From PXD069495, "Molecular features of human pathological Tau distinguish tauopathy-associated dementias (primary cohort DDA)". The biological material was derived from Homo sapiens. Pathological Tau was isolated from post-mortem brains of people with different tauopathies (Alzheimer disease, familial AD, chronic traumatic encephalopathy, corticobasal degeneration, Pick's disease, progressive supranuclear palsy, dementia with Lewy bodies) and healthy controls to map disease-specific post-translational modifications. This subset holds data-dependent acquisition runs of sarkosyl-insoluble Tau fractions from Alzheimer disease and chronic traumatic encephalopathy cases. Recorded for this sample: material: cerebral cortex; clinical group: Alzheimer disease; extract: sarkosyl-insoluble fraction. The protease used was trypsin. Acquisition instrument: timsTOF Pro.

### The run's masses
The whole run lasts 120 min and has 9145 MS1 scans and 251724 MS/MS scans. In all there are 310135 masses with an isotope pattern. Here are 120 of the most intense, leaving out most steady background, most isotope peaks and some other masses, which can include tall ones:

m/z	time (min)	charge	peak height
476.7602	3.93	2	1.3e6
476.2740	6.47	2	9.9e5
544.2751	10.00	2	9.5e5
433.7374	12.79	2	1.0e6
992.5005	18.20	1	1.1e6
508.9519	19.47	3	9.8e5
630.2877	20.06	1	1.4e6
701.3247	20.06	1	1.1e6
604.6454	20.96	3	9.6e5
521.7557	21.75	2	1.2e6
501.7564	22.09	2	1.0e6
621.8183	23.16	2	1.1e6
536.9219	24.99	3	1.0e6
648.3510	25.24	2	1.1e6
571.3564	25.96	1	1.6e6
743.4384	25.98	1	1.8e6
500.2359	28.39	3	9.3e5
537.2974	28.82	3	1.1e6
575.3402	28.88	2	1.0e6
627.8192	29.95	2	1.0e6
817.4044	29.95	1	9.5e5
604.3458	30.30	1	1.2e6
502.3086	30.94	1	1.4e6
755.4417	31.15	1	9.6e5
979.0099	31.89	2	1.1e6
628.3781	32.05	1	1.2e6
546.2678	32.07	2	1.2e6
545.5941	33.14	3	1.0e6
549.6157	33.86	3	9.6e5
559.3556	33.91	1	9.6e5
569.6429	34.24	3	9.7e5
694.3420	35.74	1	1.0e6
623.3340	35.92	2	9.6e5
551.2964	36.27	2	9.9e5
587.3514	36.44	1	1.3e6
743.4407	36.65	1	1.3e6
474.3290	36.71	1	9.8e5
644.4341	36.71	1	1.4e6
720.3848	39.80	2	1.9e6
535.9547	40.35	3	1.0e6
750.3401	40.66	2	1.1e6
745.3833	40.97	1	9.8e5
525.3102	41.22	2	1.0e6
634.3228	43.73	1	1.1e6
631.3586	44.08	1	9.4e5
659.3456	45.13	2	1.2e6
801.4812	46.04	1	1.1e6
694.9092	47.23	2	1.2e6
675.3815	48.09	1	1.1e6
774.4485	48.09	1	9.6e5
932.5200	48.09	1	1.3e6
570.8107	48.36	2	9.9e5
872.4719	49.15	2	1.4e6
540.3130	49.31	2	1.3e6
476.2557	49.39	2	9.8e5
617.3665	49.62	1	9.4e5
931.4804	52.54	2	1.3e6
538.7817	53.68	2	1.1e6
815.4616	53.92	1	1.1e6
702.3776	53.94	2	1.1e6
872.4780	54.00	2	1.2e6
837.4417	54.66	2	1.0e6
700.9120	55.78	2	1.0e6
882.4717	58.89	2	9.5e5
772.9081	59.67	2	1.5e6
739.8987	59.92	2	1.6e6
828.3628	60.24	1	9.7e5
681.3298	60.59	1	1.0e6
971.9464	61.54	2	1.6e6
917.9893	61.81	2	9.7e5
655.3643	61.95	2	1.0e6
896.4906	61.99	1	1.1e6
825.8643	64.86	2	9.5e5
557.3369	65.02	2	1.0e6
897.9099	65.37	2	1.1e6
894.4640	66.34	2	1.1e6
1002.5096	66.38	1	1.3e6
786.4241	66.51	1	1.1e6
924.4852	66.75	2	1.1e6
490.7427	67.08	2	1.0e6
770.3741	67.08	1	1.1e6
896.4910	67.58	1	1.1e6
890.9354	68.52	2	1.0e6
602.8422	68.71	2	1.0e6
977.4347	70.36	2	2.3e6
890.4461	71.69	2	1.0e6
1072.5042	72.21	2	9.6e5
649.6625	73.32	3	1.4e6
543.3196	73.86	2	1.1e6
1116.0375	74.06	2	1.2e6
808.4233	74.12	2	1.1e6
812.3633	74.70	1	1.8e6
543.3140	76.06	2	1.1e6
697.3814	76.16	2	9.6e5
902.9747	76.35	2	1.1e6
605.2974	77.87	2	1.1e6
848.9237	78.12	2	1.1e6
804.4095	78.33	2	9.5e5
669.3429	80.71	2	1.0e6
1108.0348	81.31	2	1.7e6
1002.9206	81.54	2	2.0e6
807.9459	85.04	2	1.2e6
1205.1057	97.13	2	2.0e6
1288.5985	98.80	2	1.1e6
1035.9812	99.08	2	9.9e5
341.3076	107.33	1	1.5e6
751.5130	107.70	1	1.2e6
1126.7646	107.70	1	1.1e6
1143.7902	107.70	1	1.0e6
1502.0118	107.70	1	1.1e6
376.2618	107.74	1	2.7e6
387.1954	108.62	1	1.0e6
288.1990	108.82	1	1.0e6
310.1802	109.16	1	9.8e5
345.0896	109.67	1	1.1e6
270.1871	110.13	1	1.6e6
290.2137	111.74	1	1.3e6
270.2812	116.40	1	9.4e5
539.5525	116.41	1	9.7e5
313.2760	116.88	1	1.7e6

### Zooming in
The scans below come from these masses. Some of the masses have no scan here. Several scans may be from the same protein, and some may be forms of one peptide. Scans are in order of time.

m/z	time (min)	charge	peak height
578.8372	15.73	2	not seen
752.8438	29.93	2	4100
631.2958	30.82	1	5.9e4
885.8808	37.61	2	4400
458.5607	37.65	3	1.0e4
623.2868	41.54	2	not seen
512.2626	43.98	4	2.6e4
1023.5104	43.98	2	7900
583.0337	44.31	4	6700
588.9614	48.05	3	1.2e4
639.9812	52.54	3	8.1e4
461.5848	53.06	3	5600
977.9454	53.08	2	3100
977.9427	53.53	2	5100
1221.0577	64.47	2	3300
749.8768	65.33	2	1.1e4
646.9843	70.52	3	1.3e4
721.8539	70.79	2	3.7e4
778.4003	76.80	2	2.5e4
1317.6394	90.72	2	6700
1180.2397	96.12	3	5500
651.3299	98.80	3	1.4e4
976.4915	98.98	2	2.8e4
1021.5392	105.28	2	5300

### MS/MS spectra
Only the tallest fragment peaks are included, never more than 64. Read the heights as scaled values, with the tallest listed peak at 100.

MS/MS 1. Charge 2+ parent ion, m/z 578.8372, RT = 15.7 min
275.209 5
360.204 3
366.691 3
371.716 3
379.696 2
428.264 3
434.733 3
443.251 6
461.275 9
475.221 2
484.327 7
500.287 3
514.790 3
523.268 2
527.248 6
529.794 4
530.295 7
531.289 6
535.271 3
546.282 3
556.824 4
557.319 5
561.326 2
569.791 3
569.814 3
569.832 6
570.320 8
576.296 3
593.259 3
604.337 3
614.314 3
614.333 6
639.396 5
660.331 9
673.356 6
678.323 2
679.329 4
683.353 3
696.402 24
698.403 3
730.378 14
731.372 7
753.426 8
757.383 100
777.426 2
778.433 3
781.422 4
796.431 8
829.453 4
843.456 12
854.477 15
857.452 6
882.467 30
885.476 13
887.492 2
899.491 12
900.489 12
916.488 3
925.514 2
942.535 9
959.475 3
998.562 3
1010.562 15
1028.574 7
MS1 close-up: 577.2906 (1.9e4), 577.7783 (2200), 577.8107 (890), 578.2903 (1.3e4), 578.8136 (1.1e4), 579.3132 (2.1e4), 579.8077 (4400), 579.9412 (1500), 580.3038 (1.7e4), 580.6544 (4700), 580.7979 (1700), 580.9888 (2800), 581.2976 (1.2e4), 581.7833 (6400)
Interpretation: TLIRPDGEKK, probability 99%
Protein: Large ribosomal subunit protein uL23 (RPL23A, P62750)
Matched peaks: 275.209 y2 | 461.275 y4 | 576.296 y5 | 673.356 y6 | 829.453 y7 | 942.535 y8 | 484.327 b4 | 696.402 b6 | 753.426 b7 | 882.467 b8 | 1010.562 b9 | 925.514 y8-NH3 | 854.477 a8 | 569.832 parent-H2O(2+) | 570.320 parent-NH3(2+) | 527.248 internal PDGEK

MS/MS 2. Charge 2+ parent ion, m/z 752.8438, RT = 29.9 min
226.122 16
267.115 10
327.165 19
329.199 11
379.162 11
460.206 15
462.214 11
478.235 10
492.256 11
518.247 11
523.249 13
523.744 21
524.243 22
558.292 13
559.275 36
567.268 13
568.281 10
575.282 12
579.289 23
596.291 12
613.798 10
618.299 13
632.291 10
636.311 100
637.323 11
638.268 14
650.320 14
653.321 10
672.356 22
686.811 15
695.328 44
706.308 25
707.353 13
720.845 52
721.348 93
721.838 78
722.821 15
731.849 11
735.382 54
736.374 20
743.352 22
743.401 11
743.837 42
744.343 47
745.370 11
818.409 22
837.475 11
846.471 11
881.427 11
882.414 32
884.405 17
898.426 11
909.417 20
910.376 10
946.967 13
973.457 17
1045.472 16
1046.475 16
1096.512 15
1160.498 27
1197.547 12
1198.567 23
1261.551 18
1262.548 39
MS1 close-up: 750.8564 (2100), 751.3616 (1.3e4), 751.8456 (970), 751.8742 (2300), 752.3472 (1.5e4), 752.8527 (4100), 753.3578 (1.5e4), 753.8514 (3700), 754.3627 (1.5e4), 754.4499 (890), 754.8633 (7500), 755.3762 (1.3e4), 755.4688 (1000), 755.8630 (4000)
Interpretation: DKTDYM(+15.99)VGSYGPR, probability 99%
Protein: Rho GDP-dissociation inhibitor 1 (ARHGDIA, P52565)
Matched peaks: 329.199 y3 | 492.256 y4 | 579.289 y5 | 636.311 y6 | 735.382 y7 | 882.414 y8 | 1045.472 y9 | 523.249 y9(2+) | 1160.498 y10 | 1261.551 y11 | 695.328 y12(2+) | 460.206 b4 | 618.299 y6-H2O | 1096.512 y10-CH4SO | 1197.547 y11-CH4SO | 686.811 y12-NH3(2+) | 226.122 b2-H2O | 327.165 b3-H2O | 706.308 b6-CH4SO | 720.845 parent-CH4SO(2+) | 743.837 parent-H2O(2+) | 744.343 parent-H2O(2+) isotope | 1046.475 y9 isotope

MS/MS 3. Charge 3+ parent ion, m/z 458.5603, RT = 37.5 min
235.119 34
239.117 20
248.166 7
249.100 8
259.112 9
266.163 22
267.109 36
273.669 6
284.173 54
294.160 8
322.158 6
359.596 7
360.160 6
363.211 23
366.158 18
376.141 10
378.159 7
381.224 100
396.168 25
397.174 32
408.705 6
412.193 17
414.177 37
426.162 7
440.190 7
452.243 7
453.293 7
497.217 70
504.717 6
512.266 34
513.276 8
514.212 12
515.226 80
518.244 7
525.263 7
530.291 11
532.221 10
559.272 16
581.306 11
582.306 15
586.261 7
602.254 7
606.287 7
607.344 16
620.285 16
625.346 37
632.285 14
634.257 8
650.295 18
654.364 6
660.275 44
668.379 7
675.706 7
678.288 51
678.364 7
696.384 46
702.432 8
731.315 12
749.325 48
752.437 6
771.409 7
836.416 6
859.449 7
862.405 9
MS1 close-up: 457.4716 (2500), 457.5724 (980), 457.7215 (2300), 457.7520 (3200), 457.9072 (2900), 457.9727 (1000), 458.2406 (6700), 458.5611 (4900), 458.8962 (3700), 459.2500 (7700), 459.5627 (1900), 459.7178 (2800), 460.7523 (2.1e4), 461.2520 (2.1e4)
Interpretation: HEFTYALMPHK, probability 99%
Protein: Alpha-mannosidase 2C1 (MAN2C1, Q9NTJ4)
Matched peaks: 284.173 y2 | 381.224 y3 | 512.266 y4 | 625.346 y5 | 696.384 y6 | 859.449 y7 | 267.109 b2 | 414.177 b3 | 515.226 b4 | 678.288 b5 | 749.325 b6 | 862.405 b7 | 266.163 y2-H2O | 363.211 y3-H2O | 249.100 b2-H2O | 396.168 b3-H2O | 497.217 b4-H2O | 660.275 b5-H2O | 731.315 b6-H2O | 366.158 b6-H2O(2+) | 239.117 a2 | 650.295 a5 | 235.119 internal PH

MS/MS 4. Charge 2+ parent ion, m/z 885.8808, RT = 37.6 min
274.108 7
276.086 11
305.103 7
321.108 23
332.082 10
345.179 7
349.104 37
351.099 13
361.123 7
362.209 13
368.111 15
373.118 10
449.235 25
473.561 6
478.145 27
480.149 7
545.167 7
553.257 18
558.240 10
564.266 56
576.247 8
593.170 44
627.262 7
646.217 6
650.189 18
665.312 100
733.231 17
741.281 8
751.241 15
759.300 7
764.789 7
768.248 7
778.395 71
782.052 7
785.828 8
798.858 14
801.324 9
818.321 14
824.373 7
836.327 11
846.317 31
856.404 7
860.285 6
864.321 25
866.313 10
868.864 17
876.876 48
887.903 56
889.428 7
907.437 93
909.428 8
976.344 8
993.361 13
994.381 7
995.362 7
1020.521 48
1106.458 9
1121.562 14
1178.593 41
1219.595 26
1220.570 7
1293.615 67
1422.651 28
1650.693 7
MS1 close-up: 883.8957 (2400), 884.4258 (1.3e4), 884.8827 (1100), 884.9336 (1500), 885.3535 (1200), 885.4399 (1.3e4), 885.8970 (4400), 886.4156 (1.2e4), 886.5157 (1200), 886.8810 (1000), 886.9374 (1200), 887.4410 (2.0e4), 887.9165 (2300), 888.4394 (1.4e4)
Interpretation: C(+71.04)C(+71.04)EDGTLELTDSNTK, probability 99%
Protein: Protein 4.2 (EPB42, P16452)
Matched peaks: 362.209 y3 | 449.235 y4 | 564.266 y5 | 665.312 y6 | 778.395 y7 | 907.437 y8 | 1020.521 y9 | 1121.562 y10 | 1178.593 y11 | 1293.615 y12 | 1422.651 y13 | 798.858 y14(2+) | 349.104 b2 | 478.145 b3 | 593.170 b4 | 650.189 b5 | 751.241 b6 | 864.321 b7 | 993.361 b8 | 1106.458 b9 | 345.179 y3-NH3 | 889.428 y8-H2O | 733.231 b6-H2O | 846.317 b7-H2O | 321.108 a2 | 836.327 a7 | 876.876 parent-H2O(2+)

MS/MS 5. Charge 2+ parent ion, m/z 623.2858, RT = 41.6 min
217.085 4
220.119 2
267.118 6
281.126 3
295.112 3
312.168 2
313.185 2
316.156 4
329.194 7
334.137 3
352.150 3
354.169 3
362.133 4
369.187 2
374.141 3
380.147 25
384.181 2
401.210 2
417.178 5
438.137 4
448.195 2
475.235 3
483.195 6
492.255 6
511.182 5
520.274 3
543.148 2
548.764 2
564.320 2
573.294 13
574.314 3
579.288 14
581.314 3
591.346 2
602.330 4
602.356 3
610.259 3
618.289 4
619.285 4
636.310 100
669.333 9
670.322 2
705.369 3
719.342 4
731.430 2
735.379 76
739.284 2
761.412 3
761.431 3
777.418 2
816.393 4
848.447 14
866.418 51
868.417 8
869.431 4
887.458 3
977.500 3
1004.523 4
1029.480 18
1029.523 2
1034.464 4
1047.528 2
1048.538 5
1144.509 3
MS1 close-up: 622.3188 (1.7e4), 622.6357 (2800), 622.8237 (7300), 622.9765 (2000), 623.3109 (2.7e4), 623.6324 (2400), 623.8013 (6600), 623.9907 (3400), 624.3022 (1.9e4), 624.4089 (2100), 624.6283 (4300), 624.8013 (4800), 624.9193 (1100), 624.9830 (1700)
Compared with scan 2, the neutral mass is about 259.12 Da lighter. Shared peaks include scan 2's y3, y4, y5, y6 and y7.
Interpretation: TDYMVGSYGPR, probability 99%
Protein: Rho GDP-dissociation inhibitor 1 (ARHGDIA, P52565)
Matched peaks: 329.194 y3 | 492.255 y4 | 579.288 y5 | 636.310 y6 | 735.379 y7 | 866.418 y8 | 1029.480 y9 | 1144.509 y10 | 217.085 b2 | 380.147 b3 | 511.182 b4 | 610.259 b5 | 312.168 y3-NH3 | 475.235 y4-NH3 | 619.285 y6-NH3 | 362.133 b3-H2O | 352.150 a3 | 267.118 internal YM-CO | 295.112 internal YM

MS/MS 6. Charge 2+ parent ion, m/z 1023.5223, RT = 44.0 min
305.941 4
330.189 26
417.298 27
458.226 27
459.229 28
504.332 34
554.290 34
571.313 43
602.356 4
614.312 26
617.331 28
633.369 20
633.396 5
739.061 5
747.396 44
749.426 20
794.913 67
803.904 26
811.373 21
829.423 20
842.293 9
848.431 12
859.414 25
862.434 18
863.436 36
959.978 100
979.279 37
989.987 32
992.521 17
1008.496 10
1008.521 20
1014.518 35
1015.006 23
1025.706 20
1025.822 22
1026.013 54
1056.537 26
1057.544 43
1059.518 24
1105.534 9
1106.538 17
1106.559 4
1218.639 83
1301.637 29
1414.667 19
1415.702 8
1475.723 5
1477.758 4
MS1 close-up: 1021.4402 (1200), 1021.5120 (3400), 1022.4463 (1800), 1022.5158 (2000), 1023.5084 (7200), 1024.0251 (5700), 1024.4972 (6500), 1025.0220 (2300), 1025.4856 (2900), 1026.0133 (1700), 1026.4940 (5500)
Interpretation: SIQEIQELDKDDESLRK, probability 99%
Protein: Rho GDP-dissociation inhibitor 1 (ARHGDIA, P52565)
Matched peaks: 747.396 y6 | 862.434 y7 | 1105.534 y9 | 1218.639 y10 | 1475.723 y12 | 794.913 y13(2+) | 458.226 b4 | 571.313 b5 | 1056.537 b9 | 1414.667 b12 | 554.290 b5-NH3 | 811.373 b7-NH3 | 1014.518 parent-H2O(2+) | 1015.006 parent-NH3(2+)

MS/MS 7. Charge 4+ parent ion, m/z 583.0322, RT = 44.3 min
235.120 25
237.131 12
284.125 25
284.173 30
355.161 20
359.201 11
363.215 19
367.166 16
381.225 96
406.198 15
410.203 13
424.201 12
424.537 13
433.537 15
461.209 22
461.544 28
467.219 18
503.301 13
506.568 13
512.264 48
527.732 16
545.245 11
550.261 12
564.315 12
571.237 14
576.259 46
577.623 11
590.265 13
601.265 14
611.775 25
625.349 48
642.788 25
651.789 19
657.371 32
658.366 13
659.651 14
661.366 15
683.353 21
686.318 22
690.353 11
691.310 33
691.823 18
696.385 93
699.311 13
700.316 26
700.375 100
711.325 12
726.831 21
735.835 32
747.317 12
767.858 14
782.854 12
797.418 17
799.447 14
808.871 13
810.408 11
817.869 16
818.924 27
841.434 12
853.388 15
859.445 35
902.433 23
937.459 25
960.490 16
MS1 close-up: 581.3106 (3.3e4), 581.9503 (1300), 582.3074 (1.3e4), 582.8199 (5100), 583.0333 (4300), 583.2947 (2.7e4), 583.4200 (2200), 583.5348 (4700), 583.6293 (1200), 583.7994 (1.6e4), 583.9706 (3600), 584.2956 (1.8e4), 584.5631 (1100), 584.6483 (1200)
Compared with scan 3, the neutral mass is about 955.44 Da heavier. Shared peaks include scan 3's y2, y3, y4, y5, y6 and y7.
Interpretation: APDATADTGRHEFTYALMPHK, probability 99%
Protein: Alpha-mannosidase 2C1 (MAN2C1, Q9NTJ4)
Matched peaks: 284.173 y2 | 381.225 y3 | 512.264 y4 | 625.349 y5 | 696.385 y6 | 859.445 y7 | 960.490 y8 | 937.459 y16(2+) | 284.125 b3 | 355.161 b4 | 611.775 b12(2+) | 735.835 b14(2+) | 545.245 b15(3+) | 363.215 y3-H2O | 726.831 b14-H2O(2+) | 571.237 internal PDATAD

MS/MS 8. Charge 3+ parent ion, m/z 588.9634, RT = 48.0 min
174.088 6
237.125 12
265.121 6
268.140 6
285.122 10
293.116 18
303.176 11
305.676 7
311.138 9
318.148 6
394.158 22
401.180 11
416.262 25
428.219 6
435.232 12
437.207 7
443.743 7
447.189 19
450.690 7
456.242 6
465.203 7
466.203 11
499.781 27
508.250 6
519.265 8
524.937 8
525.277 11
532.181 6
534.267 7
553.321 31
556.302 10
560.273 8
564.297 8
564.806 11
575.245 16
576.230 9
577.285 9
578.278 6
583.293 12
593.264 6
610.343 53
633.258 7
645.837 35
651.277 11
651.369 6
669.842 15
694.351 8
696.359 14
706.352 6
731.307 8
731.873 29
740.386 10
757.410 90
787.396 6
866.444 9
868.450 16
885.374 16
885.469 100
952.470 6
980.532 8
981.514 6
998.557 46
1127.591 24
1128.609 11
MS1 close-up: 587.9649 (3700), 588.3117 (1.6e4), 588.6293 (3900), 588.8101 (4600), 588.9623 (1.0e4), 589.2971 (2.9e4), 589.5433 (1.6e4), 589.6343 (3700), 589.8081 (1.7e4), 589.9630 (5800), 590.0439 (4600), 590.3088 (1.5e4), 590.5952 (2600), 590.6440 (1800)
Interpretation: SSQATYEIQFGHLQR, probability 99%
Protein: Alpha-mannosidase 2C1 (MAN2C1, Q9NTJ4)
Matched peaks: 303.176 y2 | 416.262 y3 | 553.321 y4 | 610.343 y5 | 305.676 y5(2+) | 757.410 y6 | 885.469 y7 | 998.557 y8 | 499.781 y8(2+) | 1127.591 y9 | 564.297 y9(2+) | 645.837 y10(2+) | 696.359 y11(2+) | 731.873 y12(2+) | 740.386 y6-NH3 | 868.450 y7-NH3 | 981.514 y8-NH3 | 787.396 y13-NH3(2+) | 285.122 b3-H2O | 583.293 parent-NH3(3+) | 293.116 internal YE | 394.158 internal TYE

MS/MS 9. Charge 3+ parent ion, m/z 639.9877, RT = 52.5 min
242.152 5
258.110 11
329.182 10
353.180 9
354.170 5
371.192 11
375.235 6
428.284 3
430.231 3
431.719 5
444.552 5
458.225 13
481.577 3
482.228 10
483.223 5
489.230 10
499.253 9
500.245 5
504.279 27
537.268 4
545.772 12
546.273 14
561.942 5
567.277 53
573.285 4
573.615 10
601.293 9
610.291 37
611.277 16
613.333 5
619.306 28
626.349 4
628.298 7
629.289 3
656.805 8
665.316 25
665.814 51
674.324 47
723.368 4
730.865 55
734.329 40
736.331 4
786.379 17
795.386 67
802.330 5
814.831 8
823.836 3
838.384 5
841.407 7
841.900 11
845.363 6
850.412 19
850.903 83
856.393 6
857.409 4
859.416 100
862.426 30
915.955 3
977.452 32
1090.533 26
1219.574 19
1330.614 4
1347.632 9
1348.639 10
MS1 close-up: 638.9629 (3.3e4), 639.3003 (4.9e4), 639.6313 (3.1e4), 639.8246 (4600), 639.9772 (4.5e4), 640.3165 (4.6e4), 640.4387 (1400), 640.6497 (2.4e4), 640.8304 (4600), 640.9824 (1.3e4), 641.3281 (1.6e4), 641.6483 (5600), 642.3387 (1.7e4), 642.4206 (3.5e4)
Relative to scan 6, the neutral mass is about 128.09 Da lighter. The peaks in common include that scan's b4. Moved by the same mass: that scan's y6 to 619.306 (y5 here), y7 to 734.329 (y6 here), y9 to 977.452 (y8 here), y10 to 1090.533 (y9 here), y12 to 1347.632 (y11 here).
Interpretation: SIQEIQELDKDDESLR, probability 99%
Protein: Rho GDP-dissociation inhibitor 1 (ARHGDIA, P52565)
Matched peaks: 375.235 y3 | 504.279 y4 | 619.306 y5 | 734.329 y6 | 862.426 y7 | 431.719 y7(2+) | 977.452 y8 | 489.230 y8(2+) | 1090.533 y9 | 545.772 y9(2+) | 1219.574 y10 | 610.291 y10(2+) | 1347.632 y11 | 674.324 y11(2+) | 730.865 y12(2+) | 795.386 y13(2+) | 859.416 y14(2+) | 915.955 y15(2+) | 329.182 b3 | 458.225 b4 | 601.293 y5-H2O | 1330.614 y11-NH3 | 665.316 y11-H2O(2+) | 665.814 y11-NH3(2+) | 786.379 y13-H2O(2+) | 850.412 y14-H2O(2+) | 850.903 y14-NH3(2+) | 430.231 a4 | 242.152 internal IQ | 258.110 internal QE | 353.180 internal IQE-H2O | 371.192 internal IQE | 499.253 internal QEIQ | 546.273 y9(2+) isotope | 1348.639 y11 isotope

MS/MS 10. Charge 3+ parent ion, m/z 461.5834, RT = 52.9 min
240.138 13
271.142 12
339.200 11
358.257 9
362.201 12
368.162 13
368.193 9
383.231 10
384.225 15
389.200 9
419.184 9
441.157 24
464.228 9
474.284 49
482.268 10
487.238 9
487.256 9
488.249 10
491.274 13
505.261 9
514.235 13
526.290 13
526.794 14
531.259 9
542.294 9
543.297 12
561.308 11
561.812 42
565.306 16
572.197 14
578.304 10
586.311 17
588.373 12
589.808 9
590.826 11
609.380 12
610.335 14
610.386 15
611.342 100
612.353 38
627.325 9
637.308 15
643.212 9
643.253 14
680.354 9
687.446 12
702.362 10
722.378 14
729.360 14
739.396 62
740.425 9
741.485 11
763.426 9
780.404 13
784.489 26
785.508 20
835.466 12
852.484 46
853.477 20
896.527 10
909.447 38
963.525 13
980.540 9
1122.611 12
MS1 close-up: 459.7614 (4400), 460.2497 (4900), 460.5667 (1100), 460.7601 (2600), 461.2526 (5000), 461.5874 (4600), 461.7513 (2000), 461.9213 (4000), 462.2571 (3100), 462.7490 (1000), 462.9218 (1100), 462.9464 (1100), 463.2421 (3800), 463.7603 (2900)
Interpretation: YPAAQLQHLWR, probability 99%
Protein: Alpha-mannosidase 2C1 (MAN2C1, Q9NTJ4)
Matched peaks: 474.284 y3 | 611.342 y4 | 739.396 y5 | 852.484 y6 | 980.540 y7 | 526.290 y8(2+) | 1122.611 y9 | 561.812 y9(2+) | 610.335 y10(2+) | 531.259 b5 | 909.447 b8 | 722.378 y5-NH3 | 835.466 y6-NH3 | 963.525 y7-NH3 | 482.268 y7-NH3(2+) | 514.235 b5-NH3 | 271.142 internal AAQ | 368.193 internal PAAQ | 384.225 internal AAQL | 526.794 y8(2+) isotope

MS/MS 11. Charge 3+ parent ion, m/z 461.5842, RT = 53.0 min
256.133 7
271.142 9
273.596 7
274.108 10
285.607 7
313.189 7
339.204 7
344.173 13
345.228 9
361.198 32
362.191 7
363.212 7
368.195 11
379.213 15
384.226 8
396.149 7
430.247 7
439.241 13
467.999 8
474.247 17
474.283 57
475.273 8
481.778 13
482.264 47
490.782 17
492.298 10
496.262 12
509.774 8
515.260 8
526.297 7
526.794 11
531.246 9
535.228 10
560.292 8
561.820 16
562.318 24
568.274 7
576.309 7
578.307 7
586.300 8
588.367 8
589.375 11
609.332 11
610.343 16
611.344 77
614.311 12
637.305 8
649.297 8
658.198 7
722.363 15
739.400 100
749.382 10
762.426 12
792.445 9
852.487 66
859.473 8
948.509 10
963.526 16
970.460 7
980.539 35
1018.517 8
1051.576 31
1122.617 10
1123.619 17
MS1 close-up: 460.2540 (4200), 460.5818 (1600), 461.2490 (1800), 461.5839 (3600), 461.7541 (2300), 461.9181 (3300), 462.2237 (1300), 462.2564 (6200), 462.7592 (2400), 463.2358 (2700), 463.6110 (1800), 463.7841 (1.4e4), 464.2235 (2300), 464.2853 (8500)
Same precursor as scan 10 and at about the same time. Recurring here: that scan's y4, y5, y6, y7, y8(2+), y9, y9(2+) and y10(2+).
Interpretation: YPAAQLQHLWR, probability 99%
Protein: Alpha-mannosidase 2C1 (MAN2C1, Q9NTJ4)
Matched peaks: 361.198 y2 | 474.283 y3 | 611.344 y4 | 739.400 y5 | 852.487 y6 | 980.539 y7 | 490.782 y7(2+) | 1051.576 y8 | 526.297 y8(2+) | 1122.617 y9 | 561.820 y9(2+) | 610.343 y10(2+) | 531.246 b5 | 344.173 y2-NH3 | 722.363 y5-NH3 | 963.526 y7-NH3 | 482.264 y7-NH3(2+) | 271.142 internal AAQ | 313.189 internal AQL | 368.195 internal PAAQ | 379.213 internal LQH | 384.226 internal AAQL

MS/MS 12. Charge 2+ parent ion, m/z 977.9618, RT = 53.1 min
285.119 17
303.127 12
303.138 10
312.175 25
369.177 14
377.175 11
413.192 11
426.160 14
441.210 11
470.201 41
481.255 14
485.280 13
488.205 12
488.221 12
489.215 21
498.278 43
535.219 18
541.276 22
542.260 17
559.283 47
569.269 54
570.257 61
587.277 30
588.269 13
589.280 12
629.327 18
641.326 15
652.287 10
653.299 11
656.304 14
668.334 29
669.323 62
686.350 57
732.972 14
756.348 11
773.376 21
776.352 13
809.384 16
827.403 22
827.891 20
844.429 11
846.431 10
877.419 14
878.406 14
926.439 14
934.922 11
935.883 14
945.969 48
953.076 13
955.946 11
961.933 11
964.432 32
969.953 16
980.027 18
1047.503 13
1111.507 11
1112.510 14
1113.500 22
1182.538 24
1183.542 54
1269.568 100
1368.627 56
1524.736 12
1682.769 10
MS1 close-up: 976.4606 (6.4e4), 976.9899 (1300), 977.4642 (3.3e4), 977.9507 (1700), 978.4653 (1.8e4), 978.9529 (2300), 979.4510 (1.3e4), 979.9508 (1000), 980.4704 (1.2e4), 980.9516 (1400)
Interpretation: SNTQGVVSAFSTM(+15.99)MSVHR, probability 85%; SNTQGVVSAFSTMM(+15.99)SVHR, probability 15%
Protein: ATP synthase peripheral stalk subunit OSCP, mitochondrial (ATP5PO, P48047)
Matched peaks (top candidate): 312.175 y2 | 498.278 y4 | 629.327 y5 | 776.352 y6 | 877.419 y7 | 964.432 y8 | 1111.507 y9 | 1182.538 y10 | 1269.568 y11 | 1368.627 y12 | 1524.736 y14 | 303.127 b3 | 488.205 b5 | 587.277 b6 | 686.350 b7 | 773.376 b8 | 844.429 b9 | 481.255 y4-NH3 | 1047.503 y9-CH4SO | 285.119 b3-H2O | 470.201 b5-H2O | 569.269 b6-H2O | 570.257 b6-NH3 | 668.334 b7-H2O | 669.323 b7-NH3 | 756.348 b8-NH3 | 827.403 b9-NH3 | 559.283 a6 | 1112.510 y9 isotope

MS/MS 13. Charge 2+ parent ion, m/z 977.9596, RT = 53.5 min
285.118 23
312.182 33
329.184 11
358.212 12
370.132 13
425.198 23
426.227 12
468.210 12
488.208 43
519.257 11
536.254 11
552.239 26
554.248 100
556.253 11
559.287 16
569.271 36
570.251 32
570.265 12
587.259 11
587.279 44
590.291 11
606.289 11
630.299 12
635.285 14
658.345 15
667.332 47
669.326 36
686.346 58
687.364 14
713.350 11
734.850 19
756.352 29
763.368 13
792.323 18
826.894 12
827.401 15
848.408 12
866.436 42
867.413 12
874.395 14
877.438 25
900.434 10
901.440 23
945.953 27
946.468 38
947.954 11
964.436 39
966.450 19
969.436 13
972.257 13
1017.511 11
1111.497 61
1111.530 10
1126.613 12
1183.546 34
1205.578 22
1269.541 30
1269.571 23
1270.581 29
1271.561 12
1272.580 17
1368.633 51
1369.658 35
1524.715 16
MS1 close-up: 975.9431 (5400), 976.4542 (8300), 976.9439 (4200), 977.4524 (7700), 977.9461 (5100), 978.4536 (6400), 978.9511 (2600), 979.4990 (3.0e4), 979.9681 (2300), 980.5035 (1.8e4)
Same precursor as scan 12 and at about the same time. Recurring here: that scan's b6, b7, y2, y8, y9, y11, y12 and y14.
Interpretation: SNTQGVVSAFSTM(+15.99)MSVHR, probability 60%; SNTQGVVSAFSTMM(+15.99)SVHR, probability 40%
Protein: ATP synthase peripheral stalk subunit OSCP, mitochondrial (ATP5PO, P48047)
Matched peaks (top candidate): 312.182 y2 | 964.436 y8 | 1111.497 y9 | 556.253 y9(2+) | 1269.571 y11 | 635.285 y11(2+) | 1368.633 y12 | 1524.715 y14 | 826.894 y15(2+) | 488.208 b5 | 587.279 b6 | 686.346 b7 | 900.434 y8-CH4SO | 1205.578 y11-CH4SO | 285.118 b3-H2O | 569.271 b6-H2O | 570.251 b6-NH3 | 669.326 b7-NH3 | 756.352 b8-NH3 | 827.401 b9-NH3 | 945.953 parent-CH4SO(2+) | 969.436 parent-NH3(2+) | 1270.581 y11 isotope

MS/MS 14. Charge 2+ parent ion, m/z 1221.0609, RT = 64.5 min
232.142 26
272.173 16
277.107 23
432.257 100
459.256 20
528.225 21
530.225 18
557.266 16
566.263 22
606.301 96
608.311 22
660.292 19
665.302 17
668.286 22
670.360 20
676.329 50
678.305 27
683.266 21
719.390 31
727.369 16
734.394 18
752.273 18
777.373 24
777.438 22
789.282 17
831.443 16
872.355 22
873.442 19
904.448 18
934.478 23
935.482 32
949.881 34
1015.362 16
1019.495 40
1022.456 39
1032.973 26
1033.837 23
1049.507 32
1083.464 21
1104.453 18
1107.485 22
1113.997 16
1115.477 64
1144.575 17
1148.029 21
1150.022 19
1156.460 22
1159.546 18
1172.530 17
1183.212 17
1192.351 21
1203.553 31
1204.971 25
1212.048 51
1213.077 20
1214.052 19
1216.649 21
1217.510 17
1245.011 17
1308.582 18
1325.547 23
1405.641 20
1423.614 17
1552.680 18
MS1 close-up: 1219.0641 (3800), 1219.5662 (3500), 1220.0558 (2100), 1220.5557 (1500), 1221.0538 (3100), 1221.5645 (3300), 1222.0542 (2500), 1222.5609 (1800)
Interpretation: VLGENYTLEDEEDSQIC(+71.04)TVGR, probability 90%
Protein: 116 kDa U5 small nuclear ribonucleoprotein component (EFTUD2, Q15029)
Matched peaks: 232.142 y2 | 432.257 y4 | 606.301 y5 | 719.390 y6 | 934.478 y8 | 1049.507 y9 | 676.329 b6 | 777.373 b7 | 1019.495 b9 | 873.442 b8-NH3 | 1212.048 parent-H2O(2+)

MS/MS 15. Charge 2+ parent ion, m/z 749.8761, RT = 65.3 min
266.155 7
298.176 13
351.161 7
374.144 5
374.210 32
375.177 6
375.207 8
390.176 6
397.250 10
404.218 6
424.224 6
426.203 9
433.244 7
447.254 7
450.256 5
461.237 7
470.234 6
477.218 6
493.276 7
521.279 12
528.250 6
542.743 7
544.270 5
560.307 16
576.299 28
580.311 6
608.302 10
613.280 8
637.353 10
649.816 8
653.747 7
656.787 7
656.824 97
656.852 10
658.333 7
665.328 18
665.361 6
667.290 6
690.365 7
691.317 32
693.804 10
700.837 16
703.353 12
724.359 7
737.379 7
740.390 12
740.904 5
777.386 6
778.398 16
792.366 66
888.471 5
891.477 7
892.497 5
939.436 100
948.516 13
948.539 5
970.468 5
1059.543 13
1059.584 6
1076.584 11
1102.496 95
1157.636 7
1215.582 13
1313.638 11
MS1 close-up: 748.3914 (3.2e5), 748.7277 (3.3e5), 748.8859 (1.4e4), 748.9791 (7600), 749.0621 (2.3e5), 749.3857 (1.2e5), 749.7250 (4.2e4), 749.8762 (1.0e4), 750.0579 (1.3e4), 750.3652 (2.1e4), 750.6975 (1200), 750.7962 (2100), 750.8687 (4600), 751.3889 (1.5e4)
Interpretation: VSPLYFTDC(+71.04)NLR, probability 99%
Protein: Alpha-mannosidase 2C1 (MAN2C1, Q9NTJ4)
Matched peaks: 576.299 y4 | 691.317 y5 | 792.366 y6 | 939.436 y7 | 1102.496 y8 | 1215.582 y9 | 608.302 y9(2+) | 656.824 y10(2+) | 397.250 b4 | 560.307 b5 | 542.743 y8-H2O(2+) | 266.155 b3-H2O | 298.176 internal SPL | 374.210 internal PLY | 424.224 internal LYF | 461.237 internal SPLY | 521.279 internal PLYF

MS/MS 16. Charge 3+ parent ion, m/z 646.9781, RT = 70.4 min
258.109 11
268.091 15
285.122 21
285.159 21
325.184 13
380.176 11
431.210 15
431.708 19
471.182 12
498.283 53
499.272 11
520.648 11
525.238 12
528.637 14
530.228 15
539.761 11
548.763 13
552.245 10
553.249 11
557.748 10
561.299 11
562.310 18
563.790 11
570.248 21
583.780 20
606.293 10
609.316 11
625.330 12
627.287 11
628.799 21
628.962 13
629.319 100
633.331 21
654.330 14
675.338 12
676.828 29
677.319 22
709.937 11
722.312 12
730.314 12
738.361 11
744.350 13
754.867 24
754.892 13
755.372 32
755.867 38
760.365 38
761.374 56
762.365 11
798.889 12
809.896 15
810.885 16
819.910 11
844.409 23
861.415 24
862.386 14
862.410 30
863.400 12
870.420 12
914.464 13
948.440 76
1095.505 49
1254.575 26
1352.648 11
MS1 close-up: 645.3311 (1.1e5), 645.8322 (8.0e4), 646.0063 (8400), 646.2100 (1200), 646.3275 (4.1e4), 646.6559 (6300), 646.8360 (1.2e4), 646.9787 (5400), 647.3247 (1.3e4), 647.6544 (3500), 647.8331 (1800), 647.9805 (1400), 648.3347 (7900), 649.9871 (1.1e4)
Relative to scan 12, the neutral mass is about 16.00 Da lighter. Shared peaks include scan 12's y4 and y5. Shifted by that mass: that scan's y6 to 760.365, y7 to 861.415, y8 to 948.440, y9 to 1095.505, y12 to 1352.648.
Interpretation: SNTQGVVSAFSTMMSVHR, probability 99%
Protein: ATP synthase peripheral stalk subunit OSCP, mitochondrial (ATP5PO, P48047)
Matched peaks: 498.283 y4 | 629.319 y5 | 760.365 y6 | 861.415 y7 | 431.210 y7(2+) | 948.440 y8 | 1095.505 y9 | 583.780 y10(2+) | 627.287 y11(2+) | 1352.648 y12 | 676.828 y12(2+) | 754.867 y14(2+) | 844.409 b9 | 809.896 y15-H2O(2+) | 285.122 b3-H2O | 471.182 b5-NH3 | 570.248 b6-NH3 | 755.372 b8-H2O

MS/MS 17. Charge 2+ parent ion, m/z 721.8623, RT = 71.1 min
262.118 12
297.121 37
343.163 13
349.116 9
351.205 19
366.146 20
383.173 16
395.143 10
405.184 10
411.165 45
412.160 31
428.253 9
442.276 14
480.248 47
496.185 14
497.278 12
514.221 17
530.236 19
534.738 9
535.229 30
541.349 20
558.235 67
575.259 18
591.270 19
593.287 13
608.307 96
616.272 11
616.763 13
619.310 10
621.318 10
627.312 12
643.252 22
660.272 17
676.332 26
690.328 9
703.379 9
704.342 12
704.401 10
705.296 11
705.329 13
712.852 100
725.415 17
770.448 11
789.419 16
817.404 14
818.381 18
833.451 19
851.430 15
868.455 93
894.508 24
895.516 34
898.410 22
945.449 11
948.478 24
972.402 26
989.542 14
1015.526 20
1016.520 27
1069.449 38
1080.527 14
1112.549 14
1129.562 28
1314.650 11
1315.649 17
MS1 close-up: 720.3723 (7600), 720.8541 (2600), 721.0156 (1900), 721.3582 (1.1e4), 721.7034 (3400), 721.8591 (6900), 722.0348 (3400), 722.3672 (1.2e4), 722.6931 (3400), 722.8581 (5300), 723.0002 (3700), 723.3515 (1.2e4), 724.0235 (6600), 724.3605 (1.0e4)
Interpretation: QGQNFFLQEFGK, probability 99%
Protein: Alpha-mannosidase 2C1 (MAN2C1, Q9NTJ4)
Matched peaks: 351.205 y3 | 480.248 y4 | 608.307 y5 | 868.455 y7 | 1015.526 y8 | 1129.562 y9 | 1314.650 y11 | 575.259 b5 | 591.270 y5-NH3 | 703.379 y6-H2O | 851.430 y7-NH3 | 1112.549 y9-NH3 | 297.121 b3-NH3 | 411.165 b4-NH3 | 558.235 b5-NH3 | 705.296 b6-NH3 | 817.404 b7-H2O | 818.381 b7-NH3 | 945.449 b8-H2O | 712.852 parent-H2O(2+) | 262.118 internal NF | 1315.649 y11 isotope

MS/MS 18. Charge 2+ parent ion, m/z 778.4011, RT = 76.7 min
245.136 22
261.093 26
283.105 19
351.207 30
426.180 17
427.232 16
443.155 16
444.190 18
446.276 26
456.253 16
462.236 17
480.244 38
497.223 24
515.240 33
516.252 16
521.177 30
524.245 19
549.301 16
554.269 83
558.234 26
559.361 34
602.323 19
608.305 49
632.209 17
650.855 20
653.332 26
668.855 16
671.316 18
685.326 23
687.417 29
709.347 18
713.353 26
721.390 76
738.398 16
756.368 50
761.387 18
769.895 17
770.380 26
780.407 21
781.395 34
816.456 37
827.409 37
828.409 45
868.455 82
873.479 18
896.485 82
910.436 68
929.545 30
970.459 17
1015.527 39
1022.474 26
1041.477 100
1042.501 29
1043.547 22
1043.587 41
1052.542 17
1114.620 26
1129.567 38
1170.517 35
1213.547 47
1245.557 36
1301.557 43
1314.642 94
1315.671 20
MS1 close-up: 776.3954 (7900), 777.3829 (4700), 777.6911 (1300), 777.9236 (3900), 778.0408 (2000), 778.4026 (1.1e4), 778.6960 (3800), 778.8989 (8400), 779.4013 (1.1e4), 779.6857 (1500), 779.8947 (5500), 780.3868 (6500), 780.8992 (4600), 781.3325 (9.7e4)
Relative to scan 17, this peptide measures about 113.08 Da heavier. The peaks in common include scan 17's y3, y4, y5, y7, y8, y9 and y11.
Interpretation: LQGQNFFLQEFGK, probability 99%
Protein: Alpha-mannosidase 2C1 (MAN2C1, Q9NTJ4)
Matched peaks: 351.207 y3 | 480.244 y4 | 608.305 y5 | 721.390 y6 | 868.455 y7 | 1015.527 y8 | 1129.567 y9 | 1314.642 y11 | 427.232 b4 | 462.236 y4-H2O | 713.353 y12-NH3(2+) | 524.245 b5-NH3 | 671.316 b6-NH3 | 769.895 parent-NH3(2+)

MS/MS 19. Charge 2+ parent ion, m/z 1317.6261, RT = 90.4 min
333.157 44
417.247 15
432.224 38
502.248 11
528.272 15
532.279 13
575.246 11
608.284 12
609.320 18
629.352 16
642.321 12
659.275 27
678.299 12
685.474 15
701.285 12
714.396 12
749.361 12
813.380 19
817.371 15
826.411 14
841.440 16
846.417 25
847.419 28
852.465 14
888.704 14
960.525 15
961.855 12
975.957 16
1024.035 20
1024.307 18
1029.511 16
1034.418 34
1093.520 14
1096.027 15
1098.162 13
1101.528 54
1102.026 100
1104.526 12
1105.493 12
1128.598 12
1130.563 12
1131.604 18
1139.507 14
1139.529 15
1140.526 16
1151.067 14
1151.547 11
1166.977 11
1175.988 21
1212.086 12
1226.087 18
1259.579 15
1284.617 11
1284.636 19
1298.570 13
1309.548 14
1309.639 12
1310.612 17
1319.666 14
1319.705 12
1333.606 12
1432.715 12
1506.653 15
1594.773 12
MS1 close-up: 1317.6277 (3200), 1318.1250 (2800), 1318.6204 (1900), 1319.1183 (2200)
Interpretation: unidentified

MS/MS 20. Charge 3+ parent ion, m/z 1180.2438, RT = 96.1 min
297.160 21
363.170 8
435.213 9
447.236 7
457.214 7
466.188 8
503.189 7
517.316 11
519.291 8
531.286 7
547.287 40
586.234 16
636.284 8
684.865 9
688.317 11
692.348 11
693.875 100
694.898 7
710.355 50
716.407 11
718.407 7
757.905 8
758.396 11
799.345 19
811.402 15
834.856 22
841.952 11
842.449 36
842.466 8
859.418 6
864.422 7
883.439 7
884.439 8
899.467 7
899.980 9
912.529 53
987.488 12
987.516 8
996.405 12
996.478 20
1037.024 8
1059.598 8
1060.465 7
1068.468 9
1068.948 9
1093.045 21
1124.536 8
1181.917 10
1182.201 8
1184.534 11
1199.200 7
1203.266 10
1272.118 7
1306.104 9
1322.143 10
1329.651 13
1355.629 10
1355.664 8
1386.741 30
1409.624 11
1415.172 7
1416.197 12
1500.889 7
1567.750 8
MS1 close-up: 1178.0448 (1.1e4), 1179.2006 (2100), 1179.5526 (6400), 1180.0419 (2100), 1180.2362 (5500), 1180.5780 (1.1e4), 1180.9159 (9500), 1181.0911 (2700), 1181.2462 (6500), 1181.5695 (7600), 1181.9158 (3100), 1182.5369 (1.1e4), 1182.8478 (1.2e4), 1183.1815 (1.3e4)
Interpretation: SFQALYTANQMVNVC(+71.04)DPAQPETFPVAQALASR, probability 99%
Protein: Alpha-mannosidase 2C1 (MAN2C1, Q9NTJ4)
Matched peaks: 517.316 y5 | 716.407 y7 | 912.529 y9 | 1059.598 y10 | 1386.741 y13 | 693.875 y13(2+) | 757.905 y14(2+) | 841.952 y16(2+) | 899.467 y17(2+) | 1093.045 y20(2+) | 1272.118 y23(2+) | 1415.172 y26(2+) | 363.170 b3 | 547.287 b5 | 710.355 b6 | 811.402 b7 | 996.478 b9 | 1124.536 b10 | 1567.750 b14 | 684.865 y13-H2O(2+) | 1355.664 y25-H2O(2+) | 692.348 b6-H2O | 864.422 b8-H2O | 519.291 a5

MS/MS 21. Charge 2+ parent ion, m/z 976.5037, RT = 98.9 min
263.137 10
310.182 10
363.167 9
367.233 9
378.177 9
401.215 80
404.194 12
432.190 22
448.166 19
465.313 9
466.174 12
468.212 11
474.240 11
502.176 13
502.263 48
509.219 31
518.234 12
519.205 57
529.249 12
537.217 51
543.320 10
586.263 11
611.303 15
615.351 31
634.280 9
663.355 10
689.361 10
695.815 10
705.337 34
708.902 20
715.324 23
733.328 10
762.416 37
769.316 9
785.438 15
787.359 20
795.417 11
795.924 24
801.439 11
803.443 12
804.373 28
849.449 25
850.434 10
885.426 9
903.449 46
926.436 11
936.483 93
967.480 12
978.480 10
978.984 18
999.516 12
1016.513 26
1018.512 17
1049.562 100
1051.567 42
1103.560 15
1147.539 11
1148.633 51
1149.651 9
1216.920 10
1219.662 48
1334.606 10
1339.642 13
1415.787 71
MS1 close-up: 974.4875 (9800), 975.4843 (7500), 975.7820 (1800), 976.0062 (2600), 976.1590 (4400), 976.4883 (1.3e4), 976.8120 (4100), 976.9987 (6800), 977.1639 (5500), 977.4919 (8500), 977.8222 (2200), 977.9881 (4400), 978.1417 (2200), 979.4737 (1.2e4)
Interpretation: FGASC(+71.04)PVAVLSSFLTPER, probability 99%
Protein: Alpha-mannosidase 2C1 (MAN2C1, Q9NTJ4)
Matched peaks: 401.215 y3 | 502.263 y4 | 615.351 y5 | 762.416 y6 | 849.449 y7 | 936.483 y8 | 1049.562 y9 | 1148.633 y10 | 1219.662 y11 | 1415.787 y13 | 795.417 y14(2+) | 363.167 b4 | 537.217 b5 | 733.328 b7 | 804.373 b8 | 903.449 b9 | 1016.513 b10 | 1103.560 b11 | 519.205 b5-H2O | 715.324 b7-H2O | 885.426 b9-H2O | 509.219 a5 | 705.337 a7 | 967.480 parent-H2O(2+) | 367.233 internal PVAV

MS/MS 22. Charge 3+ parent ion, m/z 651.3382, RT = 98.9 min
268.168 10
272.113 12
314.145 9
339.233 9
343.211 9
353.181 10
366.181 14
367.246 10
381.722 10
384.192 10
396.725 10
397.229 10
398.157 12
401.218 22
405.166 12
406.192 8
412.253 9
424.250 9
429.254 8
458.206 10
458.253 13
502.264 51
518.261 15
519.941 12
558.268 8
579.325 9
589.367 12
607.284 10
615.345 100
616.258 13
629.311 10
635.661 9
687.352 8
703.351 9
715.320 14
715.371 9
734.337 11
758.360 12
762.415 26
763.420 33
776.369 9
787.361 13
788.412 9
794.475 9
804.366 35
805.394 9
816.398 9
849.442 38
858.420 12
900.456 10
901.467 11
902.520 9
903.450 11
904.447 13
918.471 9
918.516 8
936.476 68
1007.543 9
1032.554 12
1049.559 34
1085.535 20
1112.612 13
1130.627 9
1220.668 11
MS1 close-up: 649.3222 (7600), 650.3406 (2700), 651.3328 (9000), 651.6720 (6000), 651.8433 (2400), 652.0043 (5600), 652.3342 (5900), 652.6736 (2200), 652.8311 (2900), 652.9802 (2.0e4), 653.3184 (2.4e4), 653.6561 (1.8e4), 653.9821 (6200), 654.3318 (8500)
Same neutral mass as scan 21, in a different charge state and at about the same time. Recurring here: that scan's b9, y3, y4, y5, y6, y7, y8 and y9.
Interpretation: FGASC(+71.04)PVAVLSSFLTPER, probability 90%
Protein: Alpha-mannosidase 2C1 (MAN2C1, Q9NTJ4)
Matched peaks: 401.218 y3 | 502.264 y4 | 615.345 y5 | 762.415 y6 | 849.442 y7 | 936.476 y8 | 1049.559 y9 | 804.366 b8 | 903.450 b9 | 384.192 y3-NH3 | 918.471 y8-H2O | 1032.554 y9-NH3 | 1130.627 y10-H2O | 616.258 b6-H2O | 715.320 b7-H2O | 1085.535 b11-H2O | 776.369 a8 | 458.206 internal SC(+71.04)PV

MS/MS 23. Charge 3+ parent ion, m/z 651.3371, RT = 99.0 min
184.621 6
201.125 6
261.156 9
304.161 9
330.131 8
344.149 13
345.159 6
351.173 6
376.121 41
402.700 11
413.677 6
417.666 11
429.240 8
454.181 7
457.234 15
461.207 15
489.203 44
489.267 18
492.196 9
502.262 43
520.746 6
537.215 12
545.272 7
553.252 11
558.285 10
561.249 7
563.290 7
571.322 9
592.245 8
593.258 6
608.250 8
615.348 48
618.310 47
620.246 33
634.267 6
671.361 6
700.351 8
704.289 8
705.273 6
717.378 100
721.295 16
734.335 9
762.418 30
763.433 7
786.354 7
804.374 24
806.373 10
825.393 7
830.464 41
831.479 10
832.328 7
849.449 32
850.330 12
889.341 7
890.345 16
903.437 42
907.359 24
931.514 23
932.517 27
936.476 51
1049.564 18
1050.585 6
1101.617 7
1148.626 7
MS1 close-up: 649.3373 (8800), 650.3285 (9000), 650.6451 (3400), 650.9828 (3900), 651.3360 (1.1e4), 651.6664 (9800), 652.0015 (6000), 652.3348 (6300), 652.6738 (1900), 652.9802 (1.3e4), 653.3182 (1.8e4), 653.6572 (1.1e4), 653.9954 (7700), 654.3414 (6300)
The same precursor as scan 22 and at about the same time. The peaks in common include scan 22's b8, b9, y4, y5, y6, y7, y8 and y9.
Interpretation: FGASC(+71.04)PVAVLSSFLTPER, probability 99%
Protein: Alpha-mannosidase 2C1 (MAN2C1, Q9NTJ4)
Matched peaks: 304.161 y2 | 502.262 y4 | 615.348 y5 | 762.418 y6 | 849.449 y7 | 936.476 y8 | 1049.564 y9 | 1148.626 y10 | 537.215 b5 | 634.267 b6 | 804.374 b8 | 903.437 b9 | 345.159 b4-H2O | 786.354 b8-H2O

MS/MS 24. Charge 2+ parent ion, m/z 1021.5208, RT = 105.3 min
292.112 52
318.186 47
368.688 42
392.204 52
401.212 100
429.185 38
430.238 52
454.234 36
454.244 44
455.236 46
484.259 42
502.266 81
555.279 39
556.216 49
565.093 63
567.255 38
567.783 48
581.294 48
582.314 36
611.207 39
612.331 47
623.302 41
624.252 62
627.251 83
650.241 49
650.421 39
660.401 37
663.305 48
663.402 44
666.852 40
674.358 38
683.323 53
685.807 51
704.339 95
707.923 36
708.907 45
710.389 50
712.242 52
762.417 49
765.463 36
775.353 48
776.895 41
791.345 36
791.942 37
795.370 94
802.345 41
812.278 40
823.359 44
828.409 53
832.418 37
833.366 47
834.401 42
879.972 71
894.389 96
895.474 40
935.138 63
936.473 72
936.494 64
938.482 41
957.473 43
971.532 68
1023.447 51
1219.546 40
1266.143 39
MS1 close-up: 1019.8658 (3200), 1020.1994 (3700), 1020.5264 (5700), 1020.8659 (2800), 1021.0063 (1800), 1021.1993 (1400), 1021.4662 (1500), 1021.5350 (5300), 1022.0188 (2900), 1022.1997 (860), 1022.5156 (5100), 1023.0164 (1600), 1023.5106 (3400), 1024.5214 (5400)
Interpretation: LFGASC(+47.98)PVAVLSSFLTPER, probability 35%; something else, probability 65%
Protein: Alpha-mannosidase 2C1 (MAN2C1, Q9NTJ4), if the peptide is right
Matched peaks: 401.212 y3 | 502.266 y4 | 762.417 y6 | 936.473 y8 | 318.186 b3 | 627.251 b6 | 823.359 b8 | 894.389 b9 | 484.259 y4-H2O | 832.418 y7-NH3 | 795.370 a8

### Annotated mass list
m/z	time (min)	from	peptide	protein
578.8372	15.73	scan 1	TLIRPDGEKK	RPL23A
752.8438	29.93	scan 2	DKTDYM(+15.99)VGSYGPR	ARHGDIA
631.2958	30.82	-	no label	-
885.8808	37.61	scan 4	C(+71.04)C(+71.04)EDGTLELTDSNTK	EPB42
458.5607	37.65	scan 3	HEFTYALMPHK	MAN2C1
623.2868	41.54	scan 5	TDYMVGSYGPR	ARHGDIA
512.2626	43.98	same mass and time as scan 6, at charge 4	SIQEIQELDKDDESLRK	ARHGDIA
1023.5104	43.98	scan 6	SIQEIQELDKDDESLRK	ARHGDIA
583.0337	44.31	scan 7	APDATADTGRHEFTYALMPHK	MAN2C1
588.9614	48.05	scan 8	SSQATYEIQFGHLQR	MAN2C1
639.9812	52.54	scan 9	SIQEIQELDKDDESLR	ARHGDIA
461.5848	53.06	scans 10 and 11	YPAAQLQHLWR	MAN2C1
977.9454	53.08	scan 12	SNTQGVVSAFSTM(+15.99)MSVHR (site uncertain)	ATP5PO
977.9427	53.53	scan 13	SNTQGVVSAFSTM(+15.99)MSVHR (site uncertain)	ATP5PO
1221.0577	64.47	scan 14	VLGENYTLEDEEDSQIC(+71.04)TVGR	EFTUD2
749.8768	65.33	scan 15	VSPLYFTDC(+71.04)NLR	MAN2C1
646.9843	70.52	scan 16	SNTQGVVSAFSTMMSVHR	ATP5PO
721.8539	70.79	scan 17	QGQNFFLQEFGK	MAN2C1
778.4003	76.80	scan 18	LQGQNFFLQEFGK	MAN2C1
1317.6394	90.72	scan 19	no label	-
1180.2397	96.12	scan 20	SFQALYTANQMVNVC(+71.04)DPAQPETFPVAQALASR	MAN2C1
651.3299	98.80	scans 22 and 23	FGASC(+71.04)PVAVLSSFLTPER	MAN2C1
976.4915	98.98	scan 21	FGASC(+71.04)PVAVLSSFLTPER	MAN2C1
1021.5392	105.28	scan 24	LFGASC(+47.98)PVAVLSSFLTPER (only a guess)	MAN2C1, if the peptide is right

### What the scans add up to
- Scans 2, 5, 6 and 9: 4 peptides of Rho GDP-dissociation inhibitor 1 (ARHGDIA, P52565). These scans cover residues 34-50 and 140-152 of its 204 residues.
- Scans 3, 7, 8, 10, 11, 15, 17, 18, 20, 21, 22 and 23: 9 peptides of Alpha-mannosidase 2C1 (MAN2C1, Q9NTJ4). These scans cover residues 21-32, 36-53, 209-240, 351-363, 559-569, 821-835 and 892-912 of its 1040 residues. Scan 24 may belong here too.